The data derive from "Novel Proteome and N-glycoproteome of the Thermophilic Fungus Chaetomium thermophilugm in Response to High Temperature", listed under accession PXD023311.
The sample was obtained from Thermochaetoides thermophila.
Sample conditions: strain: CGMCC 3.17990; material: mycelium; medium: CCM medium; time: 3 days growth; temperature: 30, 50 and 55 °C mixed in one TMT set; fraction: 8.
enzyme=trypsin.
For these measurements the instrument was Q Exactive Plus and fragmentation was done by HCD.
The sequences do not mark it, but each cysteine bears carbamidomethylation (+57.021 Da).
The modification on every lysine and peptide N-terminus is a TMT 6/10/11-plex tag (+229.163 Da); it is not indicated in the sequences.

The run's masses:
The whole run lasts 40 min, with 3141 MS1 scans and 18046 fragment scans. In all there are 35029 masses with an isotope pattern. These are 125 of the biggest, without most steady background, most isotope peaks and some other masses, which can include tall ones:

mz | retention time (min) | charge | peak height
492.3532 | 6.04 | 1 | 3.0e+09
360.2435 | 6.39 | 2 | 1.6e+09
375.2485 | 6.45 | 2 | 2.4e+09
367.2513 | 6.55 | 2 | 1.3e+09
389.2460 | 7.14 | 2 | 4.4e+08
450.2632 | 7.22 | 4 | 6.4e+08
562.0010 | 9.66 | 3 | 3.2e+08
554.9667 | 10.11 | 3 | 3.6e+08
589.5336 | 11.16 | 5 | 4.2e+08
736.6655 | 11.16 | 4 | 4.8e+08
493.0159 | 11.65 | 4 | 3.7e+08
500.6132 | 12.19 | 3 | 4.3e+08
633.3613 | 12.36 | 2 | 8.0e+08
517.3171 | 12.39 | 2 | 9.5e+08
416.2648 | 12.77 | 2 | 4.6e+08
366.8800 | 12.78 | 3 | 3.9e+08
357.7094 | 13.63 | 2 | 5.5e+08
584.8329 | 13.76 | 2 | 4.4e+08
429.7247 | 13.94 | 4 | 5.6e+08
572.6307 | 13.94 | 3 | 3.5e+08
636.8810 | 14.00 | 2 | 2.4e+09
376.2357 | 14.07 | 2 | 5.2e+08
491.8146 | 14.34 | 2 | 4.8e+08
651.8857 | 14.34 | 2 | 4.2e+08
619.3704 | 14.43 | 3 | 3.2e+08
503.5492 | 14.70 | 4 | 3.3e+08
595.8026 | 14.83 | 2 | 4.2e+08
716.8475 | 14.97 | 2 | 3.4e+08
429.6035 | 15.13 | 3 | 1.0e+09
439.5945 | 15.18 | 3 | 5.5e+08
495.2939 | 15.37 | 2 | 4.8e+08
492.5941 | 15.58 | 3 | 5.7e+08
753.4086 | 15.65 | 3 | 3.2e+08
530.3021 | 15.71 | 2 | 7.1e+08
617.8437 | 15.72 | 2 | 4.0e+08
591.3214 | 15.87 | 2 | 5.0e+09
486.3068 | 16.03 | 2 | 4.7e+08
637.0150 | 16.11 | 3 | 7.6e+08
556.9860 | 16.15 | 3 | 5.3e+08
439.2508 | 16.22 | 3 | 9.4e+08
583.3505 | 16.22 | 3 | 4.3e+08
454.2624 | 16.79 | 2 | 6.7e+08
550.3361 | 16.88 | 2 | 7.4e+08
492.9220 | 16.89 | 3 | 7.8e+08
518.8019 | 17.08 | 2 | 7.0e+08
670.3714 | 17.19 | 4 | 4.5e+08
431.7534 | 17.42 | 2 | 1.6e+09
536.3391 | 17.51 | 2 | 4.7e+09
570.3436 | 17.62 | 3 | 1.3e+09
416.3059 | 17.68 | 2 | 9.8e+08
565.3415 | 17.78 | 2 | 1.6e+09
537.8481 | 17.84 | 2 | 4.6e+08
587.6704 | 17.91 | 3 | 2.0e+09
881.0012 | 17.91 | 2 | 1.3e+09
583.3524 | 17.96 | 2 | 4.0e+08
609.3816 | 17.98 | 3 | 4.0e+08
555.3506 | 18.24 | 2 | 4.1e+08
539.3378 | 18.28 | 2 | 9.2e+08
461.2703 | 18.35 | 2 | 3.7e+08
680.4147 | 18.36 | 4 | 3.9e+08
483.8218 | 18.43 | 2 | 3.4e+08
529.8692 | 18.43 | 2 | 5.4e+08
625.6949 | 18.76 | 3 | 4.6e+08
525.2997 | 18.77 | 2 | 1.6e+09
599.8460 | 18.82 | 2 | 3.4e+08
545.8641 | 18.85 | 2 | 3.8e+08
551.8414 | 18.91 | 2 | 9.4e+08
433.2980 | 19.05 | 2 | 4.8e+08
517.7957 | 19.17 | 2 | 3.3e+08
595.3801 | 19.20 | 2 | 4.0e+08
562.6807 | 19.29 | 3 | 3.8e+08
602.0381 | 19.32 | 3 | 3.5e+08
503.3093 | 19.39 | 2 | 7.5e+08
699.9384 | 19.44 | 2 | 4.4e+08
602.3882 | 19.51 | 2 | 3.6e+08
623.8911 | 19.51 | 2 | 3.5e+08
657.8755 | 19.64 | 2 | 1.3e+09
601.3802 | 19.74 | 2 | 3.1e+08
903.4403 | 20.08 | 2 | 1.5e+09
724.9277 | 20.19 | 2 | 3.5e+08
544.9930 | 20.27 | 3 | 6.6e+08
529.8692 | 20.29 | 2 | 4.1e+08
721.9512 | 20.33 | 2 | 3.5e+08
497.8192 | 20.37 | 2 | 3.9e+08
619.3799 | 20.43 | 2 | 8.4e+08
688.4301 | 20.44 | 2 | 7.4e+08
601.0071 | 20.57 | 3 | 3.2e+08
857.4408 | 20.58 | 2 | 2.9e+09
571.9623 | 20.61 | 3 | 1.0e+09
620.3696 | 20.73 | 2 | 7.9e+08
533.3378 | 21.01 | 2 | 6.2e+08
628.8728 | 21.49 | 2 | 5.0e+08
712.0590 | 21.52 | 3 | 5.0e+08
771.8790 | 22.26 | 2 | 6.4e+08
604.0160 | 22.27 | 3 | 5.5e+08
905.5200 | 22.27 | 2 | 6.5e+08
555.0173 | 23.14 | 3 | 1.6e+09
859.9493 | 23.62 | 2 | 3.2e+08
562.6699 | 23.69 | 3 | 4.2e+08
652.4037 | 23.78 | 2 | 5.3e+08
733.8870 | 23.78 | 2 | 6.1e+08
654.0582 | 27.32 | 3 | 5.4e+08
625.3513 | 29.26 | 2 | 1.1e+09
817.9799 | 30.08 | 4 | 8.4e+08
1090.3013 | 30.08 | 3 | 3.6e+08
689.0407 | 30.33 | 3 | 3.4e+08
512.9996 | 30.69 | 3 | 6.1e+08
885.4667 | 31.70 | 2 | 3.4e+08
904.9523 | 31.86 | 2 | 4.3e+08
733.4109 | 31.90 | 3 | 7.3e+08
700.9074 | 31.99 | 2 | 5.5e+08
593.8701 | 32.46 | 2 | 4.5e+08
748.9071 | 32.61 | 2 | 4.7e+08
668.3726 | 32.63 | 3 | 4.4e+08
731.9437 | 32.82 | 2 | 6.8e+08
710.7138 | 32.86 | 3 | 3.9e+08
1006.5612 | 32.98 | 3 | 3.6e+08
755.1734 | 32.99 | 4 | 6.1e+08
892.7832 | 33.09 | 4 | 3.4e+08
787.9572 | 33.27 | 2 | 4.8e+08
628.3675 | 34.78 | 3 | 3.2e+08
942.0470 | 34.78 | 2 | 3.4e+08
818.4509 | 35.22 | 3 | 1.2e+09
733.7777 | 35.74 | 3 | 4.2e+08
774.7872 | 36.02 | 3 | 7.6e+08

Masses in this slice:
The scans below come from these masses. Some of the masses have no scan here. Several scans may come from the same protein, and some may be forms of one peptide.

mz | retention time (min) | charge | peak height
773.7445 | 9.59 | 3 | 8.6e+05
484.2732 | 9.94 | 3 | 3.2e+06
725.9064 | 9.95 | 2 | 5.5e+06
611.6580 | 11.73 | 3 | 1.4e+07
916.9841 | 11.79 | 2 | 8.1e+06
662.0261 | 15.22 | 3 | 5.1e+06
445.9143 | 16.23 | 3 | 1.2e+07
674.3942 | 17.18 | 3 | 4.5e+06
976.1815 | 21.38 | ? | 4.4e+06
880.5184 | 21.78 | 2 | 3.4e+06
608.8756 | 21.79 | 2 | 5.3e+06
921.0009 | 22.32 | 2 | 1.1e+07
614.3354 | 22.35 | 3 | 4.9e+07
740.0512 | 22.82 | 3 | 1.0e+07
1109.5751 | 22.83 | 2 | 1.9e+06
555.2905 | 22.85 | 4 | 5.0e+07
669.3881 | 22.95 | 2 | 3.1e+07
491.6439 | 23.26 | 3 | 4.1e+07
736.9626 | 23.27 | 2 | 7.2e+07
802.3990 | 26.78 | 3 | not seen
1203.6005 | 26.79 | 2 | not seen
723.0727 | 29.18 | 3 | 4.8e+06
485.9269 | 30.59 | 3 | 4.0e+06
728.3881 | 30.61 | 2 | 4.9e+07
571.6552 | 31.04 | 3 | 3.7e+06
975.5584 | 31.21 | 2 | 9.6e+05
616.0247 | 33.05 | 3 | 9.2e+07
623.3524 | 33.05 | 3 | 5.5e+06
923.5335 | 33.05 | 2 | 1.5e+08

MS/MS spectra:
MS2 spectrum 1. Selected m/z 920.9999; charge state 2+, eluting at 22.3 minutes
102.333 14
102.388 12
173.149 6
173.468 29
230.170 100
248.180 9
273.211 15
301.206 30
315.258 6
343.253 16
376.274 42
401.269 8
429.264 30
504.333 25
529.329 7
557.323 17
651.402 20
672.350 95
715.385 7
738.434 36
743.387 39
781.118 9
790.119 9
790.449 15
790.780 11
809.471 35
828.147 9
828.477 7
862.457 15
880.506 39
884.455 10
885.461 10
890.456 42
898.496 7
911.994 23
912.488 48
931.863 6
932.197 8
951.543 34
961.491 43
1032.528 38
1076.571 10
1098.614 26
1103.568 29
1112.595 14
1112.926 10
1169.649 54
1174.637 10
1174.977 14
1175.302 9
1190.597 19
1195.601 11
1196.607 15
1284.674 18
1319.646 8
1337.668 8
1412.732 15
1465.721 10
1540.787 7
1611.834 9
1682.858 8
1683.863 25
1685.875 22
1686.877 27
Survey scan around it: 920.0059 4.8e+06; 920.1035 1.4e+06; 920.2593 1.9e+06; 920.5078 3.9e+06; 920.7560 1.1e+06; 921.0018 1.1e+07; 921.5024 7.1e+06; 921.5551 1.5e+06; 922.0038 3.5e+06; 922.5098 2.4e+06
Fragment assignments:
tag ion: 230.170
b4: 672.350
y9: 1169.649
precursor-17^2+: 912.488
b7: 961.491
b6: 890.456
y1: 376.274
y6: 880.506
b5: 743.387
b8: 1032.528
y4: 738.434
y5: 809.471
y7: 951.543
b2: 429.264
b1: 301.206
b9: 1103.568
y8: 1098.614
y2: 504.333
precursor-18^2+: 911.994
y3: 651.402
b10: 1190.597
y10: 1284.674
b3: 557.323
y11: 1412.732
a1: 273.211
a6: 862.457
b12: 1465.721
a2: 401.269
b11-18: 1319.646
b11: 1337.668
y12: 1540.787
a3: 529.329
Peptide: AQQDAFAAASFQK
Confidence: high, 99%
Source protein: acetyl-CoA C-acyltransferase (CTHT_0042470, G0SAJ1, Chaetomium thermophilum)

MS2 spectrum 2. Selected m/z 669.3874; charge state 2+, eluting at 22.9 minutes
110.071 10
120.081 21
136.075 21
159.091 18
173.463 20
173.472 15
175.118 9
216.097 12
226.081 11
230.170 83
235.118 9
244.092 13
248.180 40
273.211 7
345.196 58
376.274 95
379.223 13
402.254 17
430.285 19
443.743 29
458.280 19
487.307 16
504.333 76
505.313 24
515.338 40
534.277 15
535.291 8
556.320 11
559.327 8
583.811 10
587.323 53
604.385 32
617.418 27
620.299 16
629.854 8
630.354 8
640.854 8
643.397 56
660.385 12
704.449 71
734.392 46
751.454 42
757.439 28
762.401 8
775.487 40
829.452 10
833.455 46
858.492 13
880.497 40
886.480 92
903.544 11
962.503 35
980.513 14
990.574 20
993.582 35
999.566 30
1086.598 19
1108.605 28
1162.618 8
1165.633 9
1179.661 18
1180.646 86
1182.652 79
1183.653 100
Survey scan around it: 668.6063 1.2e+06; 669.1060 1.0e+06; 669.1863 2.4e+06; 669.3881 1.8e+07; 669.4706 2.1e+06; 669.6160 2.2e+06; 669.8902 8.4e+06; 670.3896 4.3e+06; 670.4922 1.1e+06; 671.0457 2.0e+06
Fragment assignments:
y1: 376.274
tag ion: 230.170
b1: 345.196
b3: 587.323
b5: 833.455
b4: 734.392
y4: 751.454
y5: 880.497
b6: 962.503
y6: 993.582
y3: 604.385
y2: 505.313
Imm-F: 120.081
b2: 458.280
a2: 430.285
y2-18: 487.307
precursor-18^2+: 660.385
a3: 559.327
Peptide: DIEFVEK
Confidence: high, 99%
Source protein: Obg-like ATPase 1 (CTHT_0053310, G0SDX2, Chaetomium thermophilum)

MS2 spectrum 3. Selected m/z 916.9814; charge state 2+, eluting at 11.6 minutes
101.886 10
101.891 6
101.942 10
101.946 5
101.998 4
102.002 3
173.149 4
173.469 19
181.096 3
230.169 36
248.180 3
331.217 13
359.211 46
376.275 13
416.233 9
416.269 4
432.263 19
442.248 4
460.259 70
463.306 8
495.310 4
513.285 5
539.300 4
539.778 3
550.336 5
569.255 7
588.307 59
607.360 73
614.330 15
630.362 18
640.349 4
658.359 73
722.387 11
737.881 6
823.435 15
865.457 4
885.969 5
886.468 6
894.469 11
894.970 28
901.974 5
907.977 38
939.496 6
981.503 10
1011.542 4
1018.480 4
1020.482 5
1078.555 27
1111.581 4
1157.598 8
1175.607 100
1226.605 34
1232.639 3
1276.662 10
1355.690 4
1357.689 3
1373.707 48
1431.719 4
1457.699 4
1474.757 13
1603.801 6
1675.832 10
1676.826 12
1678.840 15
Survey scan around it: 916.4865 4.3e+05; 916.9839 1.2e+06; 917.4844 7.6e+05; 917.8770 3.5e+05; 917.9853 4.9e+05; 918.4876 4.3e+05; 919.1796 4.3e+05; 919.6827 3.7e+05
Fragment assignments:
y10: 1175.607
b4: 658.359
y4: 607.360
b2: 460.259
y10^2+: 588.307
y12: 1373.707
b1: 359.211
precursor-18^2+: 907.977
tag ion: 230.169
b10: 1226.605
y9: 1078.555
a2: 432.263
a4: 630.362
y6: 823.435
y1: 376.275
y13: 1474.757
a1: 331.217
y7: 894.469
y5: 722.387
y11: 1276.662
y8: 981.503
y2: 463.306
y10-18: 1157.598
internal PPSATD: 569.255
y13^2+: 737.881
b7: 939.496
y3: 550.336
y12-18: 1355.690
b3-18: 539.300
b13: 1457.699
b9: 1111.581
b4-18: 640.349
b2-18: 442.248
y9^2+: 539.778
Peptide: ETPTPPSATDGSSK
Confidence: high, 99%
Source protein: Ribosomal protein/NADH dehydrogenase domain-containing protein (CTHT_0008640, G0S040, Chaetomium thermophilum)

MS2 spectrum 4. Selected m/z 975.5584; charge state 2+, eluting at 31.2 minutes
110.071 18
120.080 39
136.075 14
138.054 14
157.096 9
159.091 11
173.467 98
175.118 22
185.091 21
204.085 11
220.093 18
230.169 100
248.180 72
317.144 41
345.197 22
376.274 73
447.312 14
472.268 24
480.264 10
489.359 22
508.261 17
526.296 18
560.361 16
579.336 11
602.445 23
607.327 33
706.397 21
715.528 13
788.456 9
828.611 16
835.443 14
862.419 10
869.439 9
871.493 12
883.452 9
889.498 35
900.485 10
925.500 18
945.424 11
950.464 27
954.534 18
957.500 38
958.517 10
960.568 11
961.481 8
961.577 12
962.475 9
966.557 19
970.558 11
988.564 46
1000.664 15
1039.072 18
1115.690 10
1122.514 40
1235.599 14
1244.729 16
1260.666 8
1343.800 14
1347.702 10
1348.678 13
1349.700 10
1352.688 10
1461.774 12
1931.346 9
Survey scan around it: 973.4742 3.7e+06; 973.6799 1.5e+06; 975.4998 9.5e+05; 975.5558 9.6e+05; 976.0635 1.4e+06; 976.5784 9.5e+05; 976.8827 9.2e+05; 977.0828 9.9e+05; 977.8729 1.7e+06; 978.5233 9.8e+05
Fragment assignments:
tag ion: 230.169
y1: 376.274
b8: 1122.514
b3: 607.327
b6: 950.464
y3: 602.445
b1: 345.197
y2: 489.359
b4: 706.397
precursor-18^2+: 966.557
b2: 508.261
y9: 1244.729
y5: 828.611
y7: 1000.664
y10: 1343.800
Imm-Y: 136.075
b5: 835.443
b9: 1235.599
b10: 1348.678
y4: 715.528
b11: 1461.774
a3: 579.336
y8: 1115.690
a2: 480.264
Peptide: DYVVEDGDILLIK
Confidence: high, 99%
Source protein: Obg-like ATPase 1 (CTHT_0053310, G0SDX2, Chaetomium thermophilum)

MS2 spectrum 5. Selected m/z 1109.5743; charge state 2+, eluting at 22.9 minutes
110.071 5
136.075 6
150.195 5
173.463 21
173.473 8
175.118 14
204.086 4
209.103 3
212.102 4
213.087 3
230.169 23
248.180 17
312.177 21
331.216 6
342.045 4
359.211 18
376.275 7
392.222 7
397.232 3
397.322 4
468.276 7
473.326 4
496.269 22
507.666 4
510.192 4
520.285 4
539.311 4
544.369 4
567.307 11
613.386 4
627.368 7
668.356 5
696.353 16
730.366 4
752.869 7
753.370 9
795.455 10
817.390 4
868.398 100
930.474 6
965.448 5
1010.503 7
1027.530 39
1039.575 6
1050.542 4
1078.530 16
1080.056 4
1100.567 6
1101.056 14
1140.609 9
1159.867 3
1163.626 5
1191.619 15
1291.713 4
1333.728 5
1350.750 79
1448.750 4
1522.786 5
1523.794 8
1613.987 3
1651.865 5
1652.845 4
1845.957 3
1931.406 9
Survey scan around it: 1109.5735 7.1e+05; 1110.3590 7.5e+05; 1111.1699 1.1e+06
Fragment assignments:
b6: 868.398
y12: 1350.750
y9: 1027.530
tag ion: 230.169
b2: 496.269
y2: 312.177
b1: 359.211
b8: 1078.530
b4: 696.353
b9: 1191.619
y1: 175.118
precursor-17^2+: 1101.056
b3: 567.307
b5: 753.370
y10: 1140.609
y14 13C: 1523.794
y9-17: 1010.503
a2: 468.276
precursor-18^2+: 1100.567
a1: 331.216
y8: 930.474
a9: 1163.626
y12-17: 1333.728
Imm-H: 110.071
b7: 965.448
y14: 1522.786
a4: 668.356
y13-17: 1448.750
a8: 1050.542
a3: 539.311
y7: 817.390
y6: 730.366
internal HA: 209.103
internal DP: 213.087
Peptide: EHAEGDPIIPISAAFEHR
Confidence: high, 99%
Source protein: Obg-like ATPase 1 (CTHT_0053310, G0SDX2, Chaetomium thermophilum)

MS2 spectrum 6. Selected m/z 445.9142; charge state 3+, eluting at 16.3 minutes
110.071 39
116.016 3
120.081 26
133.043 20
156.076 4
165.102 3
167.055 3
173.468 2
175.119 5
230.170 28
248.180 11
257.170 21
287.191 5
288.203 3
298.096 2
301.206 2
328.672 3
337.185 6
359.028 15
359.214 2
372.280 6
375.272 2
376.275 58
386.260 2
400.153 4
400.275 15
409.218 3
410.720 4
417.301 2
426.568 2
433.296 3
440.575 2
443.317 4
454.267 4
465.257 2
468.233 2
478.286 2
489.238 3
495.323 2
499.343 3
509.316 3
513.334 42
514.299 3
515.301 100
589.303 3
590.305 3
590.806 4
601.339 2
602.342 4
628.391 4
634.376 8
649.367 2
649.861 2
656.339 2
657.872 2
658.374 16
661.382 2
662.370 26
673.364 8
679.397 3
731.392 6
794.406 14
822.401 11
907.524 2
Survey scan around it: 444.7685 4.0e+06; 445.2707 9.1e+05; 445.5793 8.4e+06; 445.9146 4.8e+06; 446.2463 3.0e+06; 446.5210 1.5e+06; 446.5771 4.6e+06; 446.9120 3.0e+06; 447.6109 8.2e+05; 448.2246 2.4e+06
Fragment assignments:
b3: 515.301
y1: 376.275
y2: 513.334
Imm-H: 110.071
tag ion: 230.170
Imm-F: 120.081
b4: 662.370
y2^2+: 257.170
Imm-C(cam): 133.043
b2: 400.275
a5: 794.406
b5: 822.401
a4: 634.376
y3: 673.364
a2: 372.280
y3^2+: 337.185
b1: 287.191
y4^2+: 410.720
y3-17^2+: 328.672
internal CH: 298.096
y3-17: 656.339
y5^2+: 468.233
y2-18: 495.323
Peptide: GIDFCHK with an M+1 precursor
Confidence: high, 99%
Source protein: Negative regulator of the PHO system (CTHT_0026030, G0S6A2, Chaetomium thermophilum)

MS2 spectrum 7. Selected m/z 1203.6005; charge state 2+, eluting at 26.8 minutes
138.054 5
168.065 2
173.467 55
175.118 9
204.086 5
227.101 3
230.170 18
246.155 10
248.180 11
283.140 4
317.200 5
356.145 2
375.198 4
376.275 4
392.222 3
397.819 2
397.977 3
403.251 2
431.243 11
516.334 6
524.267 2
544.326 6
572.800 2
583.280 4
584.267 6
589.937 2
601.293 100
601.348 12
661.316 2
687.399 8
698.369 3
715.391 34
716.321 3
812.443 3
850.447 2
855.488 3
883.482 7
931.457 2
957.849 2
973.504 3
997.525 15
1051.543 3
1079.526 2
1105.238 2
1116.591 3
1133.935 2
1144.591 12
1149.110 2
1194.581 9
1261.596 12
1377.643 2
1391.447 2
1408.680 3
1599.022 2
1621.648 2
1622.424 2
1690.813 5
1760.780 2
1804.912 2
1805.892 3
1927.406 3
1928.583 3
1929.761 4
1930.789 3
Fragment assignments:
y5: 601.293
b5: 715.391
tag ion: 230.170
b8: 997.525
y11: 1261.596
b4: 601.348
b9: 1144.591
b2: 431.243
y2: 246.155
precursor-17^2+: 1194.581
y1: 175.118
a5: 687.399
b7: 883.482
b3: 544.326
a3: 516.334
y5-17: 584.267
b1: 317.200
y15: 1690.813
y3: 375.198
y5-18: 583.280
internal NPA: 283.140
a9: 1116.591
y12: 1408.680
y6: 716.321
internal PE: 227.101
a7: 855.488
b6: 812.443
b5-17: 698.369
b15: 1804.912
internal PYATID: 661.316
internal PEE: 356.145
a2: 403.251
Peptide: SNLGNPANFPYATIDPEEAR with an M+1 precursor
Confidence: high, 99%
Source protein: Obg-like ATPase 1 (CTHT_0053310, G0SDX2, Chaetomium thermophilum)

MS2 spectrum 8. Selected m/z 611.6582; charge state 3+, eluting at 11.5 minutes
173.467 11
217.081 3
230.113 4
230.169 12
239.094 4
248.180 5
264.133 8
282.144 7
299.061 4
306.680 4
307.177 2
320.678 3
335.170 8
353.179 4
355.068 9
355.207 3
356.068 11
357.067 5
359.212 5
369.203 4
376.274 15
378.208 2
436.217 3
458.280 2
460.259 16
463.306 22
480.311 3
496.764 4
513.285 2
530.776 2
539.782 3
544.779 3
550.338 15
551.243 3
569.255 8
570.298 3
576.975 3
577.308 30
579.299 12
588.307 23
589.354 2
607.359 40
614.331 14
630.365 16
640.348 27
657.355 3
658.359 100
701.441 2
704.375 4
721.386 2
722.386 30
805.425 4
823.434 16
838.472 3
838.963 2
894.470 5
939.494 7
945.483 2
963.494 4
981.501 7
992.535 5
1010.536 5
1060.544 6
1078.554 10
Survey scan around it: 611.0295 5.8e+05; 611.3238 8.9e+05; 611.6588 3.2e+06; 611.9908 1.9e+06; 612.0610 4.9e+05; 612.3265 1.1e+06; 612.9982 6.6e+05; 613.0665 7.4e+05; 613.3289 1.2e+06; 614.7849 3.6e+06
The same neutral mass as scan 3, at another charge and at about the same time. Shared peaks include scan 3's y4, y5, y6, y7, y8, y9, y9^2+ and y10^2+.
Fragment assignments:
b4: 658.359
y4: 607.359
y5: 722.386
b4-18: 640.348
y10^2+: 588.307
y2: 463.306
y6: 823.434
b2: 460.259
a4: 630.365
y3: 550.338
y1: 376.274
y10-18^2+: 579.299
tag ion: 230.169
y9: 1078.554
internal PPS-18: 264.133
internal PPSATD: 569.255
b7: 939.494
y8: 981.501
internal PPS: 282.144
y9-18: 1060.544
y7: 894.470
b8: 1010.536
b1: 359.212
y6-18: 805.425
y5-17^2+: 353.179
y8-18: 963.494
y5-18: 704.375
internal TD: 217.081
y9^2+: 539.782
y9-18^2+: 530.776
y4-18: 589.354
Peptide: ETPTPPSATDGSSK
Confidence: high, 99%
Source protein: Ribosomal protein/NADH dehydrogenase domain-containing protein (CTHT_0008640, G0S040, Chaetomium thermophilum)

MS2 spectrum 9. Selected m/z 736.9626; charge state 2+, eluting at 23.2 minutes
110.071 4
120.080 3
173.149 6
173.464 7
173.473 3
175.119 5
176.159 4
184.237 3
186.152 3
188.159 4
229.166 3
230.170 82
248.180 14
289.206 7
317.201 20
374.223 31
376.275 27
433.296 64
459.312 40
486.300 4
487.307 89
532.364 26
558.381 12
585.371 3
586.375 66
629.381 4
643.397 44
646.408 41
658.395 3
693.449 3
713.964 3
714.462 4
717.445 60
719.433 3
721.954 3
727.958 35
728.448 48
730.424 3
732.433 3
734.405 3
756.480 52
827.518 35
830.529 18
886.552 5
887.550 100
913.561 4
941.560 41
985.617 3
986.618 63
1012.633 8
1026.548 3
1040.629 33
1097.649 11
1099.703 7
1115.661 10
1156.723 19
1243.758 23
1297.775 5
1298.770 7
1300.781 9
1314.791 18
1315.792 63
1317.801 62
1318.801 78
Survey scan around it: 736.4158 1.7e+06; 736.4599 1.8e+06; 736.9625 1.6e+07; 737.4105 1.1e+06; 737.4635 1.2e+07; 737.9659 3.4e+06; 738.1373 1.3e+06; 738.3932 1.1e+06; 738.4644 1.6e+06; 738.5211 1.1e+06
Fragment assignments:
y7: 887.550
b3: 487.307
tag ion: 230.170
b4: 586.375
y2: 433.296
y8: 986.618
y5: 717.445
b6: 756.480
precursor-17^2+: 728.448
b5: 643.397
y4: 646.408
b8: 941.560
a3: 459.312
b7: 827.518
precursor-18^2+: 727.958
b9: 1040.629
b2: 374.223
y1: 376.275
y3: 532.364
b1: 317.201
y10: 1156.723
y6: 830.529
a4: 558.381
b10: 1097.649
a9: 1012.633
y9: 1099.703
a1: 289.206
y4-17: 629.381
a8: 913.561
Peptide: SGIVGLANVGK
Confidence: high, 99%
Source protein: Obg-like ATPase 1 (CTHT_0053310, G0SDX2, Chaetomium thermophilum)

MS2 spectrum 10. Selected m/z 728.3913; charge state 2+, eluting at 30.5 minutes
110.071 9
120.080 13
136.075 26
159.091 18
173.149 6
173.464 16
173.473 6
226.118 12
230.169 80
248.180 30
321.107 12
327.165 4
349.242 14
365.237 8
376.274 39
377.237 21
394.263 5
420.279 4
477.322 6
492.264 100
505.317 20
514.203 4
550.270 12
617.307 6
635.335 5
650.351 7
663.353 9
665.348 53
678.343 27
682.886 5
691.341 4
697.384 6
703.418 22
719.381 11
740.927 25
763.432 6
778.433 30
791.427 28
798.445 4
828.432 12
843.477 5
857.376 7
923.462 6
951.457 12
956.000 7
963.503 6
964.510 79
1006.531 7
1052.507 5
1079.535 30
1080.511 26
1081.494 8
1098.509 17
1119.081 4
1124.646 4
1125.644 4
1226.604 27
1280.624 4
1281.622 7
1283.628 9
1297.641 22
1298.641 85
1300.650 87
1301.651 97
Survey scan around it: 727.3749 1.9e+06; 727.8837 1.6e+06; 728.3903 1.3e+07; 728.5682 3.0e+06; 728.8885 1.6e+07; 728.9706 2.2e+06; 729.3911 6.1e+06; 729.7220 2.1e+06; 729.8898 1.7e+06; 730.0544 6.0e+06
Fragment assignments:
b2: 492.264
tag ion: 230.169
y5: 964.510
y3: 665.348
y1: 376.274
y4: 778.433
y6: 1079.535
b4: 791.427
b3: 678.343
b1: 377.237
y2: 505.317
Imm-W: 159.091
a1: 349.242
Imm-F: 120.080
b5: 951.457
precursor-18^2+: 719.381
a3: 650.351
a5: 923.462
a4: 763.432
Peptide: FDWLCEK
Confidence: fairly high, 90%
Source protein: Obg-like ATPase 1 (CTHT_0053310, G0SDX2, Chaetomium thermophilum)

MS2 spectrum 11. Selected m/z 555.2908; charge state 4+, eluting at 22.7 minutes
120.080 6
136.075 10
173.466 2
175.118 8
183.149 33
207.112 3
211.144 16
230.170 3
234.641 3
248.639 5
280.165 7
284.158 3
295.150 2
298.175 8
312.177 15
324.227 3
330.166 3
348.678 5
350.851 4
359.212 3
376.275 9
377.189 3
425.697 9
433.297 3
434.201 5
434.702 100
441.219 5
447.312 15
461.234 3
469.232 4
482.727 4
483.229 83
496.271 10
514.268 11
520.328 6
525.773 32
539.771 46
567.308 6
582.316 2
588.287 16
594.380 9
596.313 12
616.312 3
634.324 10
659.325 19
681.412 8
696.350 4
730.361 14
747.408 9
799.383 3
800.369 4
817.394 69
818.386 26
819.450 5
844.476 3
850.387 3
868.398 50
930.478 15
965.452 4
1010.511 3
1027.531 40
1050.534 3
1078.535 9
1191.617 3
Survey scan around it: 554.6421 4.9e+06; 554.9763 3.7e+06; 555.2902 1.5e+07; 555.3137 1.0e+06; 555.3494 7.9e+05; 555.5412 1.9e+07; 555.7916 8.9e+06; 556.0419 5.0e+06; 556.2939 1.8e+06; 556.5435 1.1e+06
The same neutral mass as scan 5, in a different charge state and at about the same time. The peaks in common include scan 5's b8, b9, y1, y2, y6, y7, y8 and y9.
Fragment assignments:
b6^2+: 434.702
b7^2+: 483.229
y7: 817.394
b6: 868.398
b8^2+: 539.771
y9: 1027.531
internal PI-28: 183.149
y5: 659.325
y4: 588.287
internal PI: 211.144
y8: 930.478
y2: 312.177
y6: 730.361
b9^2+: 596.313
y9^2+: 514.268
b2: 496.271
b6-18^2+: 425.697
b8: 1078.535
y1: 175.118
internal PIS: 298.175
internal PIS-18: 280.165
Imm-F: 120.080
b3: 567.308
b4^2+: 348.678
y3: 441.219
b2^2+: 248.639
b7: 965.452
b4: 696.350
y7-17: 800.369
b5^2+: 377.189
a8: 1050.534
b6-18: 850.387
b3^2+: 284.158
b1: 359.212
b9: 1191.617
y5^2+: 330.166
internal PII: 324.227
y9-17: 1010.511
tag ion: 230.170
y7-18: 799.383
y2-17: 295.150
Peptide: EHAEGDPIIPISAAFEHR
Confidence: high, 99%
Source protein: Obg-like ATPase 1 (CTHT_0053310, G0SDX2, Chaetomium thermophilum)

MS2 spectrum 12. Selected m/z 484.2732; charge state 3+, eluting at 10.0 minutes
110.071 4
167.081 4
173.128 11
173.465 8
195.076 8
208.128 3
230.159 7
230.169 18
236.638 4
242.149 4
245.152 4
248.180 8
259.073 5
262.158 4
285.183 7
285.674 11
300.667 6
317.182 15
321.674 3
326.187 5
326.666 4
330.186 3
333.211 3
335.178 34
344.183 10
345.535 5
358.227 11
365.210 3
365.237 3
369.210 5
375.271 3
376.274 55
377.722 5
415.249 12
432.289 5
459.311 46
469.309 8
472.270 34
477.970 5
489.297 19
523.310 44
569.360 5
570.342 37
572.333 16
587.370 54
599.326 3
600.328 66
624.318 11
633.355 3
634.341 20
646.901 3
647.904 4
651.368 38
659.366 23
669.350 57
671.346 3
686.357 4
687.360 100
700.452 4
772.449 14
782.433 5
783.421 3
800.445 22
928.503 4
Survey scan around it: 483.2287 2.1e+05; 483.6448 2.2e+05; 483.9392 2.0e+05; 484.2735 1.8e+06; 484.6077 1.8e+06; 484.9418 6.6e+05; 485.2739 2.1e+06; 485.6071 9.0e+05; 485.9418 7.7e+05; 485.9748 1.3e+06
Fragment assignments:
b5: 687.360
b4: 600.328
b5-18: 669.350
y1: 376.274
y3-64: 587.370
y2-64: 459.311
y2: 523.310
y3: 651.368
b3: 472.270
a5: 659.366
b6: 800.445
y3-17: 634.341
tag ion: 230.169
a4: 572.333
a6: 772.449
b2: 415.249
b1: 358.227
y2-64^2+: 230.159
y3^2+: 326.187
b6-18: 782.433
y4-64: 700.452
internal LQ: 242.149
y2^2+: 262.158
b7: 928.503
b6-17: 783.421
y3-18: 633.355
Peptide: QGGQSLQM(+15.99)K
Confidence: high, 99%
Source protein: Obg-like ATPase 1 (CTHT_0053310, G0SDX2, Chaetomium thermophilum)

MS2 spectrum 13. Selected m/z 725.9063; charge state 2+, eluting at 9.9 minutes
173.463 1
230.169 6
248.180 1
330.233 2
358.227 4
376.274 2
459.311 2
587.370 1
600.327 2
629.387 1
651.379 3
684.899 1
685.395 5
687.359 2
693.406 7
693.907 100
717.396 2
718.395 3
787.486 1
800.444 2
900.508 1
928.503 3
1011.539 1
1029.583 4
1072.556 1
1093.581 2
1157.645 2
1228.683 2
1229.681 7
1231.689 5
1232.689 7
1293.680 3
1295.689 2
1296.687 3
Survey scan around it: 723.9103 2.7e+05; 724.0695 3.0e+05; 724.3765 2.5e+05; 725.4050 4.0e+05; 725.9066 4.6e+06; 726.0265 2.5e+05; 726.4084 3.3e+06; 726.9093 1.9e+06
Same neutral mass as scan 12, in a different charge state and at about the same time. The peaks in common include that scan's b1, b4, b5, b6, b7 and y1.
Fragment assignments:
precursor-64^2+: 693.907
tag ion: 230.169
y8-64: 1029.583
b1: 358.227
b7: 928.503
y1: 376.274
precursor-17^2+: 717.396
b6: 800.444
y8: 1093.581
b4: 600.327
y2-64: 459.311
a1: 330.233
b5: 687.359
y5-64: 787.486
y3-64: 587.370
a7: 900.508
b8-64: 1011.539
Peptide: QGGQSLQM(+15.99)K
Confidence: fairly high, 90%
Source protein: Obg-like ATPase 1 (CTHT_0053310, G0SDX2, Chaetomium thermophilum)

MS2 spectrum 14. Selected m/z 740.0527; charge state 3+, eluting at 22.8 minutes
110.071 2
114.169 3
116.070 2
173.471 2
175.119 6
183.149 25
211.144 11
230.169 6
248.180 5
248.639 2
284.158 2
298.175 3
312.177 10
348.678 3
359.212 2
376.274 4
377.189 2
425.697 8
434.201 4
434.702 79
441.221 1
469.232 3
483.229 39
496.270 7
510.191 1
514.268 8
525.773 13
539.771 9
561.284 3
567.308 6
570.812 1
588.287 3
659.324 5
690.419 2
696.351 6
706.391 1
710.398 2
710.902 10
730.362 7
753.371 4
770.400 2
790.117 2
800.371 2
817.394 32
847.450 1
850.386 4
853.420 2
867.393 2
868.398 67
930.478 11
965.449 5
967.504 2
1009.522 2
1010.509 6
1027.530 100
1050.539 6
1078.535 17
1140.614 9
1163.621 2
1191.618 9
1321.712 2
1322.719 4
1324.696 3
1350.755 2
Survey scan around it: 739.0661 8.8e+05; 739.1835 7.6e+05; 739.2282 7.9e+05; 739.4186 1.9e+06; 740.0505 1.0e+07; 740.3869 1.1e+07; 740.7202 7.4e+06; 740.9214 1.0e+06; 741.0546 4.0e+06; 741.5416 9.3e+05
The same neutral mass as scan 11, at another charge and at about the same time. Recurring here: that scan's y3, y4, y5, y6, y7, y8, y9 and y9^2+.
Fragment assignments:
y9: 1027.530
b6^2+: 434.702
b6: 868.398
b7^2+: 483.229
y7: 817.394
internal PI-28: 183.149
b8: 1078.535
internal PI: 211.144
y8: 930.478
y2: 312.177
b9: 1191.618
b8^2+: 539.771
y10: 1140.614
b6-18^2+: 425.697
y9^2+: 514.268
y6: 730.362
b2: 496.270
a8: 1050.539
y9-17: 1010.509
y1: 175.119
b3: 567.308
tag ion: 230.169
b4: 696.351
y5: 659.324
b7: 965.449
b6-18: 850.386
b5: 753.371
y4: 588.287
b4^2+: 348.678
internal PIS: 298.175
Imm-H: 110.071
b1: 359.212
y9-18: 1009.522
a9: 1163.621
b5^2+: 377.189
b3^2+: 284.158
b2^2+: 248.639
y7-17: 800.371
y12: 1350.755
y10^2+: 570.812
y3: 441.221
Peptide: EHAEGDPIIPISAAFEHR
Confidence: high, 99%
Source protein: Obg-like ATPase 1 (CTHT_0053310, G0SDX2, Chaetomium thermophilum)

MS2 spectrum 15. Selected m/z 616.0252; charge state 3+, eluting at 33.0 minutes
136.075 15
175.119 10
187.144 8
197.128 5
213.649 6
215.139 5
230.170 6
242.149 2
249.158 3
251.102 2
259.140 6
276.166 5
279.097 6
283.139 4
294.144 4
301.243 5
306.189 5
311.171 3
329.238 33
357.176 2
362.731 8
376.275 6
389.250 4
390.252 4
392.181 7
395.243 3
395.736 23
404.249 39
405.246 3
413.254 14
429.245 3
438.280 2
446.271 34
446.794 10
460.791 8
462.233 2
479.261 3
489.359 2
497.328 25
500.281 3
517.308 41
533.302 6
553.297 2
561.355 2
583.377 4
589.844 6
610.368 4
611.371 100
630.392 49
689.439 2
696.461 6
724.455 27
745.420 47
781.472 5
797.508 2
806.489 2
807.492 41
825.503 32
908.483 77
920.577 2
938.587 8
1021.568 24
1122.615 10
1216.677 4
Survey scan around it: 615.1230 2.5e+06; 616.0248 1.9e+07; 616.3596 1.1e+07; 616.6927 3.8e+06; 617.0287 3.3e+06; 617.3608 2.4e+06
Fragment assignments:
b4: 611.371
y8: 908.483
y6: 630.392
y7: 745.420
y5: 517.308
b6-18: 807.492
y4: 446.271
b1: 329.238
b6: 825.503
b5: 724.455
b3: 497.328
y9: 1021.568
Imm-Y: 136.075
y10: 1122.615
y1: 175.119
internal LT-28: 187.144
b7: 938.587
internal IYD: 392.181
y2-17: 259.140
tag ion: 230.170
internal YD: 279.097
a5: 696.461
internal LT-18: 197.128
a1: 301.243
y2: 276.166
internal LT: 215.139
internal PAN: 283.139
a4: 583.377
b9: 1216.677
y3: 389.250
y4-17: 429.245
y5-17: 500.281
y10-17^2+: 553.297
b7-18: 920.577
a6: 797.508
internal DIAG: 357.176
internal YD-28: 251.102
internal IAG: 242.149
Peptide: VPANLTIYDIAGLTR
Confidence: high, 99%
Source protein: Obg-like ATPase 1 (CTHT_0053310, G0SDX2, Chaetomium thermophilum)

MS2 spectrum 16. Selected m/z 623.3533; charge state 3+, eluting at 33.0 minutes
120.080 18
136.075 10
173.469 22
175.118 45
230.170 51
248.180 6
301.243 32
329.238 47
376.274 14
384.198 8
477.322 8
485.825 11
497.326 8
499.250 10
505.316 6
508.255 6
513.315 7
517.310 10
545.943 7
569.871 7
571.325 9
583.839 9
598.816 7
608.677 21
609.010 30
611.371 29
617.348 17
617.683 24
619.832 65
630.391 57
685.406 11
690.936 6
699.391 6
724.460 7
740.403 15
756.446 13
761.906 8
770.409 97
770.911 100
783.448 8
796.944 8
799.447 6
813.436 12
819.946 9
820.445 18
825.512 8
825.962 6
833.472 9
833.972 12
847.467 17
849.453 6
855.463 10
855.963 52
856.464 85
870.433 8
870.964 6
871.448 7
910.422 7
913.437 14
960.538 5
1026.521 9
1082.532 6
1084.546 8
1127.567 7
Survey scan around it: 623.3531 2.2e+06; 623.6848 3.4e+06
Relative to scan 15, the neutral mass is about 21.98 Da heavier. Shared peaks include scan 15's b1, b3, b4, b5, b6, y1, y5 and y6.
Fragment assignments:
y14^2+ 13C: 770.911
y14^2+: 770.409
y6: 630.391
tag ion: 230.170
b1: 329.238
y1: 175.118
a1: 301.243
b4: 611.371
precursor-17^3+: 617.683
precursor-18^3+: 617.348
y8-17: 913.437
Imm-Y: 136.075
y5: 517.310
y9-17: 1026.521
y7^2+: 384.198
b6: 825.512
b3: 497.326
y14-17^2+: 761.906
y10-17: 1127.567
b5: 724.460
Peptide: VPANLTIYDIAGLTR plus a sodium ion in place of a proton (+21.982 Da), site not determined
Confidence: fairly high, 90%
Source protein: Obg-like ATPase 1 (CTHT_0053310, G0SDX2, Chaetomium thermophilum)

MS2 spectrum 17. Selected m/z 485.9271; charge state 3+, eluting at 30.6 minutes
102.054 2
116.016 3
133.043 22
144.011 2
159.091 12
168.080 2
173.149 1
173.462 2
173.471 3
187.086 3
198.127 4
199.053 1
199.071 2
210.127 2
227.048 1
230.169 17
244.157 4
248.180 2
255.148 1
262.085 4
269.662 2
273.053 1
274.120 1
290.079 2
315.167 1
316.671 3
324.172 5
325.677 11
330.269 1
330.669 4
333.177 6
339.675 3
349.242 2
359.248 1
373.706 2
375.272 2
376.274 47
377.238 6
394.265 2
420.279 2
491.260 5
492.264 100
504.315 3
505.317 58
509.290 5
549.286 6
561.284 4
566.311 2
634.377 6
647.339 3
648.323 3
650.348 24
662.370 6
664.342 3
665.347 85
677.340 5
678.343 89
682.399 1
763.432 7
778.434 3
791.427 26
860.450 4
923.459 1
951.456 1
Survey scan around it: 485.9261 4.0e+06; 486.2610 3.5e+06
Same neutral mass as scan 10, in a different charge state and at about the same time. Shared peaks include that scan's b2, b3, b4, b5, y1, y2, y3 and y4.
Fragment assignments:
b2: 492.264
b3: 678.343
y3: 665.347
y2: 505.317
y1: 376.274
b4: 791.427
a3: 650.348
Imm-C(cam): 133.043
tag ion: 230.169
Imm-W: 159.091
a4: 763.432
y3^2+: 333.177
b1: 377.238
y3-18^2+: 324.172
internal CE-28: 262.085
y2-18^2+: 244.157
y3-18: 647.339
y3-17: 648.323
y4: 778.434
internal CE: 290.079
a1: 349.242
Imm-E: 102.054
a5: 923.459
y1-17: 359.248
b5: 951.456
internal LC: 274.120
Peptide: FDWLCEK
Confidence: high, 99%
Source protein: Obg-like ATPase 1 (CTHT_0053310, G0SDX2, Chaetomium thermophilum)

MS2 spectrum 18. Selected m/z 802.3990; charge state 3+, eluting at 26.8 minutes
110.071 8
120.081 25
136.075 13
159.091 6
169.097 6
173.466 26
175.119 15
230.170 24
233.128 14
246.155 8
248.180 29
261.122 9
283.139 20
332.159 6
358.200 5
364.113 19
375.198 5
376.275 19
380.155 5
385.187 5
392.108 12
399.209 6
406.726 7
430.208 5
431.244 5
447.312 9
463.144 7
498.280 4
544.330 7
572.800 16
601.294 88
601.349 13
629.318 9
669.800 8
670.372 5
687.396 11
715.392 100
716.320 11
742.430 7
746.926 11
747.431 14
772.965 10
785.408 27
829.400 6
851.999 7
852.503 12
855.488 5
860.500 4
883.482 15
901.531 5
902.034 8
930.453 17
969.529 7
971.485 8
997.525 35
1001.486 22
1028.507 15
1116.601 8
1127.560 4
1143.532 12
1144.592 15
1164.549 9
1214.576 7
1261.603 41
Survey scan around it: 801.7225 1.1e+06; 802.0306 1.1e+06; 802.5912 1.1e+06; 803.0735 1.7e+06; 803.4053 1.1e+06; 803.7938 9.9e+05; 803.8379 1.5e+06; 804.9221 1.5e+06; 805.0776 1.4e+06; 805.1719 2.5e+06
Fragment assignments:
b5: 715.392
y5: 601.294
y11: 1261.603
b8: 997.525
Imm-F: 120.081
tag ion: 230.170
y9: 1001.486
internal NPA: 283.139
y8: 930.453
b9: 1144.592
b7: 883.482
y1: 175.119
internal PY-28: 233.128
b4: 601.349
Imm-Y: 136.075
y6: 716.320
a5: 687.396
internal PY: 261.122
y10: 1164.549
y2: 246.155
a9: 1116.601
a8: 969.529
b3: 544.330
internal PYA: 332.159
internal PA: 169.097
y7: 829.400
a7: 855.488
b2: 431.244
internal PANF: 430.208
y3: 375.198
b9-17: 1127.560
Peptide: SNLGNPANFPYATIDPEEAR
Confidence: high, 99%
Source protein: Obg-like ATPase 1 (CTHT_0053310, G0SDX2, Chaetomium thermophilum)

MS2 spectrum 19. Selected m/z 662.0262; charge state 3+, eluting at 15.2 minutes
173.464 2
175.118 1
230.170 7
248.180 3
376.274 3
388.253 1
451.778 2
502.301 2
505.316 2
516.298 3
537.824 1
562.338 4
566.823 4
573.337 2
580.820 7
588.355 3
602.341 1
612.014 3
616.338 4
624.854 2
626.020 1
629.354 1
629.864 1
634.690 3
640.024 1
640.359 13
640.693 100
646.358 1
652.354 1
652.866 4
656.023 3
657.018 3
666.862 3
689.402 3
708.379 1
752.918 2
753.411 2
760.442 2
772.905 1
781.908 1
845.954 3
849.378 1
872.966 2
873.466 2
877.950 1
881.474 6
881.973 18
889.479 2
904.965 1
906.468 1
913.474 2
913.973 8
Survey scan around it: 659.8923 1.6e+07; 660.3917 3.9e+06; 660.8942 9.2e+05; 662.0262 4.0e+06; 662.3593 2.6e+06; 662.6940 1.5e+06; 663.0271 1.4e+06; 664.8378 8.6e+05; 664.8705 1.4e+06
Fragment assignments:
precursor-64^3+: 640.693
b5^2+: 580.820
tag ion: 230.170
b6^2+: 616.338
b7^2+: 666.862
y1: 376.274
precursor-18^3+: 656.023
y3-64: 588.355
b4^2+: 516.298
y4-64: 689.402
b3^2+: 451.778
y2: 505.316
y5-64: 760.442
y6-64: 889.479
a1: 388.253
y3: 652.354
Peptide: WKEEEATM(+15.99)EK
Confidence: fairly high, 90%
Source protein: Obg-like ATPase 1 (CTHT_0053310, G0SDX2, Chaetomium thermophilum)

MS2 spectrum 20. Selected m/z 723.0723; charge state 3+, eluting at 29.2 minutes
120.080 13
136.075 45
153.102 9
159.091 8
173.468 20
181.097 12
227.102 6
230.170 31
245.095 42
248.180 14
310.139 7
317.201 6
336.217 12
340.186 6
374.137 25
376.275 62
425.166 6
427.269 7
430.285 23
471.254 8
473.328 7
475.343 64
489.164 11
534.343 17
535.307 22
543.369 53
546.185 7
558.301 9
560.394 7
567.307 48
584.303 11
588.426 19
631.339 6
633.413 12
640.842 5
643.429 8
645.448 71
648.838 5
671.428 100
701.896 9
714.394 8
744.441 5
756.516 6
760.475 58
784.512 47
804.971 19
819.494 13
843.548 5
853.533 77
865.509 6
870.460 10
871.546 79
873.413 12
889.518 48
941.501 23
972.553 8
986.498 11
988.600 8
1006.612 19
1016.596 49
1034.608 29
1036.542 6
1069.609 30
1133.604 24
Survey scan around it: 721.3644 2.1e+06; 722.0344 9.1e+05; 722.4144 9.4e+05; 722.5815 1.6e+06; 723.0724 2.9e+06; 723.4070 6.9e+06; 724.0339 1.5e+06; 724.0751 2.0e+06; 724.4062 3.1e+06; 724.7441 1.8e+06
Fragment assignments:
b4: 671.428
b6: 871.546
b6-18: 853.533
y4: 645.448
y2: 475.343
y1: 376.275
y5: 760.475
b3: 543.369
b7-18: 1016.596
y8^2+: 567.307
y6: 889.518
b5: 784.512
Imm-Y: 136.075
internal PM(+15.99): 245.095
tag ion: 230.170
y8-64: 1069.609
b7: 1034.608
internal PM(+15.99)E: 374.137
y8: 1133.604
b2: 430.285
y8-64^2+: 535.307
a7: 1006.612
y3: 588.426
internal PM(+15.99)EN(+0.98): 489.164
y8-18^2+: 558.301
y7-64: 972.553
a4: 643.429
internal PM(+15.99)EN(+0.98)G: 546.185
a5: 756.516
b1: 317.201
y9^2+: 648.838
a6: 843.548
Peptide: SLLQISYPM(+15.99)EN(+0.98)GIVK
Confidence: high, 99%
Source protein: Actin-related protein 2 (CTHT_0041870, G0SAD3, Chaetomium thermophilum)

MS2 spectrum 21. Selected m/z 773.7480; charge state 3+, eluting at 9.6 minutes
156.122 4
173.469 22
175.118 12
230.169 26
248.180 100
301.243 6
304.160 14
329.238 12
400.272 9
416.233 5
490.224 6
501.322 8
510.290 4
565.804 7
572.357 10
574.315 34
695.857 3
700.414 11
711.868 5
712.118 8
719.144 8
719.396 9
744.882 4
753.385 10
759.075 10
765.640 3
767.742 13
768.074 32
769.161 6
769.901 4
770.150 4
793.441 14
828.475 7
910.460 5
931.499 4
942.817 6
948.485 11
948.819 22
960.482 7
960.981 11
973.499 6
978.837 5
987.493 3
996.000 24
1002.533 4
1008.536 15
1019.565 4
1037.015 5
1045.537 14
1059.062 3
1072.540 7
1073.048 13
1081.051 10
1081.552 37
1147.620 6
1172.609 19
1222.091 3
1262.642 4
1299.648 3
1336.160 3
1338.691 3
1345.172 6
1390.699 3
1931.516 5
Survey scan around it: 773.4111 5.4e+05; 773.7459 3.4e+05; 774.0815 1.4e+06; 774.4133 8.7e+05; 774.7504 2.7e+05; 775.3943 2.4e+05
Fragment assignments:
y8^2+: 574.315
precursor-17^3+: 768.074
tag ion: 230.169
y16^2+: 996.000
b9: 1172.609
b15^2+: 1008.536
y2: 304.160
b16^2+: 1073.048
precursor-18^3+: 767.742
y1: 175.118
b1: 329.238
b5: 700.414
y15^2+ 13C: 960.981
b4: 572.357
b2: 400.272
b3: 501.322
b6: 828.475
y15^2+: 960.482
y8-17^2+: 565.804
a1: 301.243
y8: 1147.620
y4: 490.224
y6-17: 931.499
y9: 1262.642
y7: 1019.565
y7^2+: 510.290
y7-17: 1002.533
y10^2+: 695.857
y10: 1390.699
y16-17^2+: 987.493
Peptide: VATAQQTQDQATKGEER
Confidence: high, 99%
Source protein: Zinc-finger domain-containing protein (CTHT_0014920, G0S1V1, Chaetomium thermophilum)

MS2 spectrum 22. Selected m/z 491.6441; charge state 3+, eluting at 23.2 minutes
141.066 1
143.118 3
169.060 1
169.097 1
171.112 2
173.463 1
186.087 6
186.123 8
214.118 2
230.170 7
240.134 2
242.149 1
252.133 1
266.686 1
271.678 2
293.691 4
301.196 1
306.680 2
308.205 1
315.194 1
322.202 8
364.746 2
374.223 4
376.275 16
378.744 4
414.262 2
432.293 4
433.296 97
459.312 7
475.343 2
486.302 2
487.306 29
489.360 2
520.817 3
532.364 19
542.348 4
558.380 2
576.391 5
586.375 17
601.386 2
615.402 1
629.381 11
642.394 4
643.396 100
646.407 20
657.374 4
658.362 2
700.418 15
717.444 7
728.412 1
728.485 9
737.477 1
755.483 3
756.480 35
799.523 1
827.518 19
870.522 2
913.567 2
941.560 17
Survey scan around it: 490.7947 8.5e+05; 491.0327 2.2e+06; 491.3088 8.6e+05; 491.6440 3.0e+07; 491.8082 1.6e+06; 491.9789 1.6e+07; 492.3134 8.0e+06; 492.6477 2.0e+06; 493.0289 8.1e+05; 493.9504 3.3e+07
Same neutral mass as scan 9, in a different charge state and at about the same time. Recurring here: that scan's b6, b7, b8, y1, y2, y3, y4 and y5.
Fragment assignments:
b5: 643.396
y2: 433.296
b6: 756.480
b3: 487.306
y4: 646.407
y3: 532.364
b7: 827.518
b8: 941.560
b4: 586.375
y1: 376.275
y5-17: 700.418
y4-17: 629.381
a6: 728.485
internal NV-28: 186.123
tag ion: 230.170
a3: 459.312
y5: 717.444
internal AN: 186.087
b2: 374.223
internal GI-28: 143.118
a8: 913.567
a4: 558.380
internal NV: 214.118
internal GI: 171.112
y7-17: 870.522
a7: 799.523
a5: 615.402
internal GLA: 242.149
y3^2+: 266.686
y4-17^2+: 315.194
Peptide: SGIVGLANVGK
Confidence: high, 99%
Source protein: Obg-like ATPase 1 (CTHT_0053310, G0SDX2, Chaetomium thermophilum)

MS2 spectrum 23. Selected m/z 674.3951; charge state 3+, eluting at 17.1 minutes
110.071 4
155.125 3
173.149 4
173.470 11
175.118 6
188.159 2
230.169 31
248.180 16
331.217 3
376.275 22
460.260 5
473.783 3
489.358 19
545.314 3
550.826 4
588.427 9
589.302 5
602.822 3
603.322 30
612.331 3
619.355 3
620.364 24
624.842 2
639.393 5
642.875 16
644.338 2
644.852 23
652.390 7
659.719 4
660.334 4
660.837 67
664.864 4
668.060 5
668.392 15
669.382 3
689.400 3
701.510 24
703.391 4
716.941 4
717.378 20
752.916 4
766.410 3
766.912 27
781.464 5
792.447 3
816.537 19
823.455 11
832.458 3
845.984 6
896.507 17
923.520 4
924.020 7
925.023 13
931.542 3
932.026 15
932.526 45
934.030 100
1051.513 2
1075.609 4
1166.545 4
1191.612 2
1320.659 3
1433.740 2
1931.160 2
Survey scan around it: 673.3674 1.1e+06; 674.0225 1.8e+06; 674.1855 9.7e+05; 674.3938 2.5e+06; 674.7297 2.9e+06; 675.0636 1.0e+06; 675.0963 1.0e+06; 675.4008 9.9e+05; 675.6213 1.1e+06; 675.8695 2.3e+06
Fragment assignments:
b8^2+: 660.837
tag ion: 230.169
b7^2+: 603.322
b10^2+: 766.912
y4: 701.510
y1: 376.275
b9^2+: 717.378
y5: 816.537
y2: 489.358
precursor-18^3+: 668.392
b11^2+: 823.455
y3: 588.427
y11^2+: 845.984
y10^2+: 781.464
b2: 460.260
b3: 589.302
y9^2+: 716.941
y8: 1075.609
b4^2+: 473.783
b8: 1320.659
b1: 331.217
b9: 1433.740
Peptide: TEEKGSDDLVIK
Confidence: high, 99%
Source protein: Actin-related protein 2 (CTHT_0041870, G0SAD3, Chaetomium thermophilum)

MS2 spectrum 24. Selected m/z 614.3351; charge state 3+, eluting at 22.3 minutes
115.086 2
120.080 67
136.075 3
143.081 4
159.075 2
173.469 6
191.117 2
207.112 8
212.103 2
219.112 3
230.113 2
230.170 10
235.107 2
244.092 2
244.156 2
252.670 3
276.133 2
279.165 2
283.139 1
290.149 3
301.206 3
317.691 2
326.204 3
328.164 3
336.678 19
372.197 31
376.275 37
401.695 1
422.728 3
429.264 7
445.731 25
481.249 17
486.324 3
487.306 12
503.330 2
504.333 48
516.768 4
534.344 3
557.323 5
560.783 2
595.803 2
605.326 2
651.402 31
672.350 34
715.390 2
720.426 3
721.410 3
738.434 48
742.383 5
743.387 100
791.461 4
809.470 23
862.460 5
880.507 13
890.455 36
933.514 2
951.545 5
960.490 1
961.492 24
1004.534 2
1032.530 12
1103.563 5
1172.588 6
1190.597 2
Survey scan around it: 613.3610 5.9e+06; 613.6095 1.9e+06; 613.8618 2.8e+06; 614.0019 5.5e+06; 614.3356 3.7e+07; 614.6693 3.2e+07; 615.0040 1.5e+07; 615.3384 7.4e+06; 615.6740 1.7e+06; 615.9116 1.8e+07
Same neutral mass as scan 1, in a different charge state and at about the same time. Shared peaks include scan 1's b10, y1, y2, y3, y4, y5, y6 and y7.
Fragment assignments:
b5: 743.387
Imm-F: 120.080
y4: 738.434
y2: 504.333
y1: 376.275
b6: 890.455
b4: 672.350
y3: 651.402
b7: 961.492
y5: 809.470
y6: 880.507
y2-17: 487.306
b8: 1032.530
tag ion: 230.170
internal SF-28: 207.112
b2: 429.264
b10-18: 1172.588
a6: 862.460
y7: 951.545
b9: 1103.563
b3: 557.323
y5-18: 791.461
internal AA: 143.081
y4-18: 720.426
internal AF: 219.112
y2^2+: 252.670
y4-17: 721.410
y3^2+: 326.204
b1: 301.206
y2-18: 486.324
internal AFA: 290.149
a5: 715.390
b10: 1190.597
internal AF-28: 191.117
internal FQ: 276.133
internal SF: 235.107
internal AAS-18: 212.103
y2-17^2+: 244.156
internal AA-28: 115.086
internal AS: 159.075
a8: 1004.534
internal QD: 244.092
internal AAS: 230.113
y3-17^2+: 317.691
Peptide: AQQDAFAAASFQK
Confidence: high, 99%
Source protein: acetyl-CoA C-acyltransferase (CTHT_0042470, G0SAJ1, Chaetomium thermophilum)

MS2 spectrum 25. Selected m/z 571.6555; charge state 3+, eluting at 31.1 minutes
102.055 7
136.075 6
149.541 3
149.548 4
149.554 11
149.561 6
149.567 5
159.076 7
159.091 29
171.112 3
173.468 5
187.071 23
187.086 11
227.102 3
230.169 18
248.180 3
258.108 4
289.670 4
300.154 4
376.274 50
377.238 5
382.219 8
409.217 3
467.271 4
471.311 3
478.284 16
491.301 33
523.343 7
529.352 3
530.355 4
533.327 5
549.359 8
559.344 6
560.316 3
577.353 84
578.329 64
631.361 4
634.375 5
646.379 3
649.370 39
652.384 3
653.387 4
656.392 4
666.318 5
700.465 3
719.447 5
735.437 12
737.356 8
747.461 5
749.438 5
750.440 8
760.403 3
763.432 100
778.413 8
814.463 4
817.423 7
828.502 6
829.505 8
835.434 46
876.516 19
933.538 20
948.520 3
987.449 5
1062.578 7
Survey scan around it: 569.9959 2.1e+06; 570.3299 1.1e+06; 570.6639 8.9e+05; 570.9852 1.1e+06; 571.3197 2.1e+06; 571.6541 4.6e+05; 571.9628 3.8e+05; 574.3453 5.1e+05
Fragment assignments: -
Peptide: none found

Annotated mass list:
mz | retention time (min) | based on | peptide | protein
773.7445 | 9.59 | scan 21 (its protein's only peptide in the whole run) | VATAQQTQDQATKGEER | Zinc-finger domain-containing protein (G0S1V1) (rests on one peptide)
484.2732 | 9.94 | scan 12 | QGGQSLQM(+15.99)K | Obg-like ATPase 1 (G0SDX2)
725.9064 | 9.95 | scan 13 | QGGQSLQM(+15.99)K | Obg-like ATPase 1 (G0SDX2)
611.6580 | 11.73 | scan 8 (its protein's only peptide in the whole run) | ETPTPPSATDGSSK | Ribosomal protein/NADH dehydrogenase domain-containing protein (G0S040) (rests on one peptide)
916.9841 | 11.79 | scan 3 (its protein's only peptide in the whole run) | ETPTPPSATDGSSK | Ribosomal protein/NADH dehydrogenase domain-containing protein (G0S040) (rests on one peptide)
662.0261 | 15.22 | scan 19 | WKEEEATM(+15.99)EK | Obg-like ATPase 1 (G0SDX2)
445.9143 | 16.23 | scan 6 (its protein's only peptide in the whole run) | GIDFCHK with an M+1 precursor | Negative regulator of the PHO system (G0S6A2) (rests on one peptide)
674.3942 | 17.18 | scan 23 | TEEKGSDDLVIK | Actin-related protein 2 (G0SAD3)
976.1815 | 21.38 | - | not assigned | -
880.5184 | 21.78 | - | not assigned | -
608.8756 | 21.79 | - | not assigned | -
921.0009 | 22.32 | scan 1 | AQQDAFAAASFQK | acetyl-CoA C-acyltransferase (G0SAJ1)
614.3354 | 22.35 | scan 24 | AQQDAFAAASFQK | acetyl-CoA C-acyltransferase (G0SAJ1)
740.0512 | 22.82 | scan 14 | EHAEGDPIIPISAAFEHR | Obg-like ATPase 1 (G0SDX2)
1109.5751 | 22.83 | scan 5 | EHAEGDPIIPISAAFEHR | Obg-like ATPase 1 (G0SDX2)
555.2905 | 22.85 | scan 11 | EHAEGDPIIPISAAFEHR | Obg-like ATPase 1 (G0SDX2)
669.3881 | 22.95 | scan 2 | DIEFVEK | Obg-like ATPase 1 (G0SDX2)
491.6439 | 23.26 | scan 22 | SGIVGLANVGK | Obg-like ATPase 1 (G0SDX2)
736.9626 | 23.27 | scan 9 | SGIVGLANVGK | Obg-like ATPase 1 (G0SDX2)
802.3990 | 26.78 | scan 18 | SNLGNPANFPYATIDPEEAR | Obg-like ATPase 1 (G0SDX2)
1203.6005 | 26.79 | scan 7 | SNLGNPANFPYATIDPEEAR with an M+1 precursor | Obg-like ATPase 1 (G0SDX2)
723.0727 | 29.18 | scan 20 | SLLQISYPM(+15.99)EN(+0.98)GIVK | Actin-related protein 2 (G0SAD3)
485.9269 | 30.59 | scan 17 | FDWLCEK | Obg-like ATPase 1 (G0SDX2)
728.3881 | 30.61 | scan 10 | FDWLCEK | Obg-like ATPase 1 (G0SDX2)
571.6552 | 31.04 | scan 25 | not assigned | -
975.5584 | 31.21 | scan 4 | DYVVEDGDILLIK | Obg-like ATPase 1 (G0SDX2)
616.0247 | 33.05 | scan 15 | VPANLTIYDIAGLTR | Obg-like ATPase 1 (G0SDX2)
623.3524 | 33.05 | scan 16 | VPANLTIYDIAGLTR + a sodium ion in place of a proton (+21.982 Da) (site open) | Obg-like ATPase 1 (G0SDX2)
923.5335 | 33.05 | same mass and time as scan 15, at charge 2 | VPANLTIYDIAGLTR | Obg-like ATPase 1 (G0SDX2)

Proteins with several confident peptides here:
- Scans 2, 4, 5, 7, 9, 10, 11, 12, 13, 14, 15, 16, 17, 18, 19 and 22: 9 peptides of Obg-like ATPase 1 (CTHT_0053310, G0SDX2, Chaetomium thermophilum). These scans cover residues 161-171, 181-200, 208-214, 221-235, 293-299, 310-318, 320-329, 392-409 and 513-525 of its 594 residues.
- Scans 20 and 23: 2 peptides of Actin-related protein 2 (CTHT_0041870, G0SAD3, Chaetomium thermophilum). These scans cover residues 41-52 and 65-79 of its 390 residues.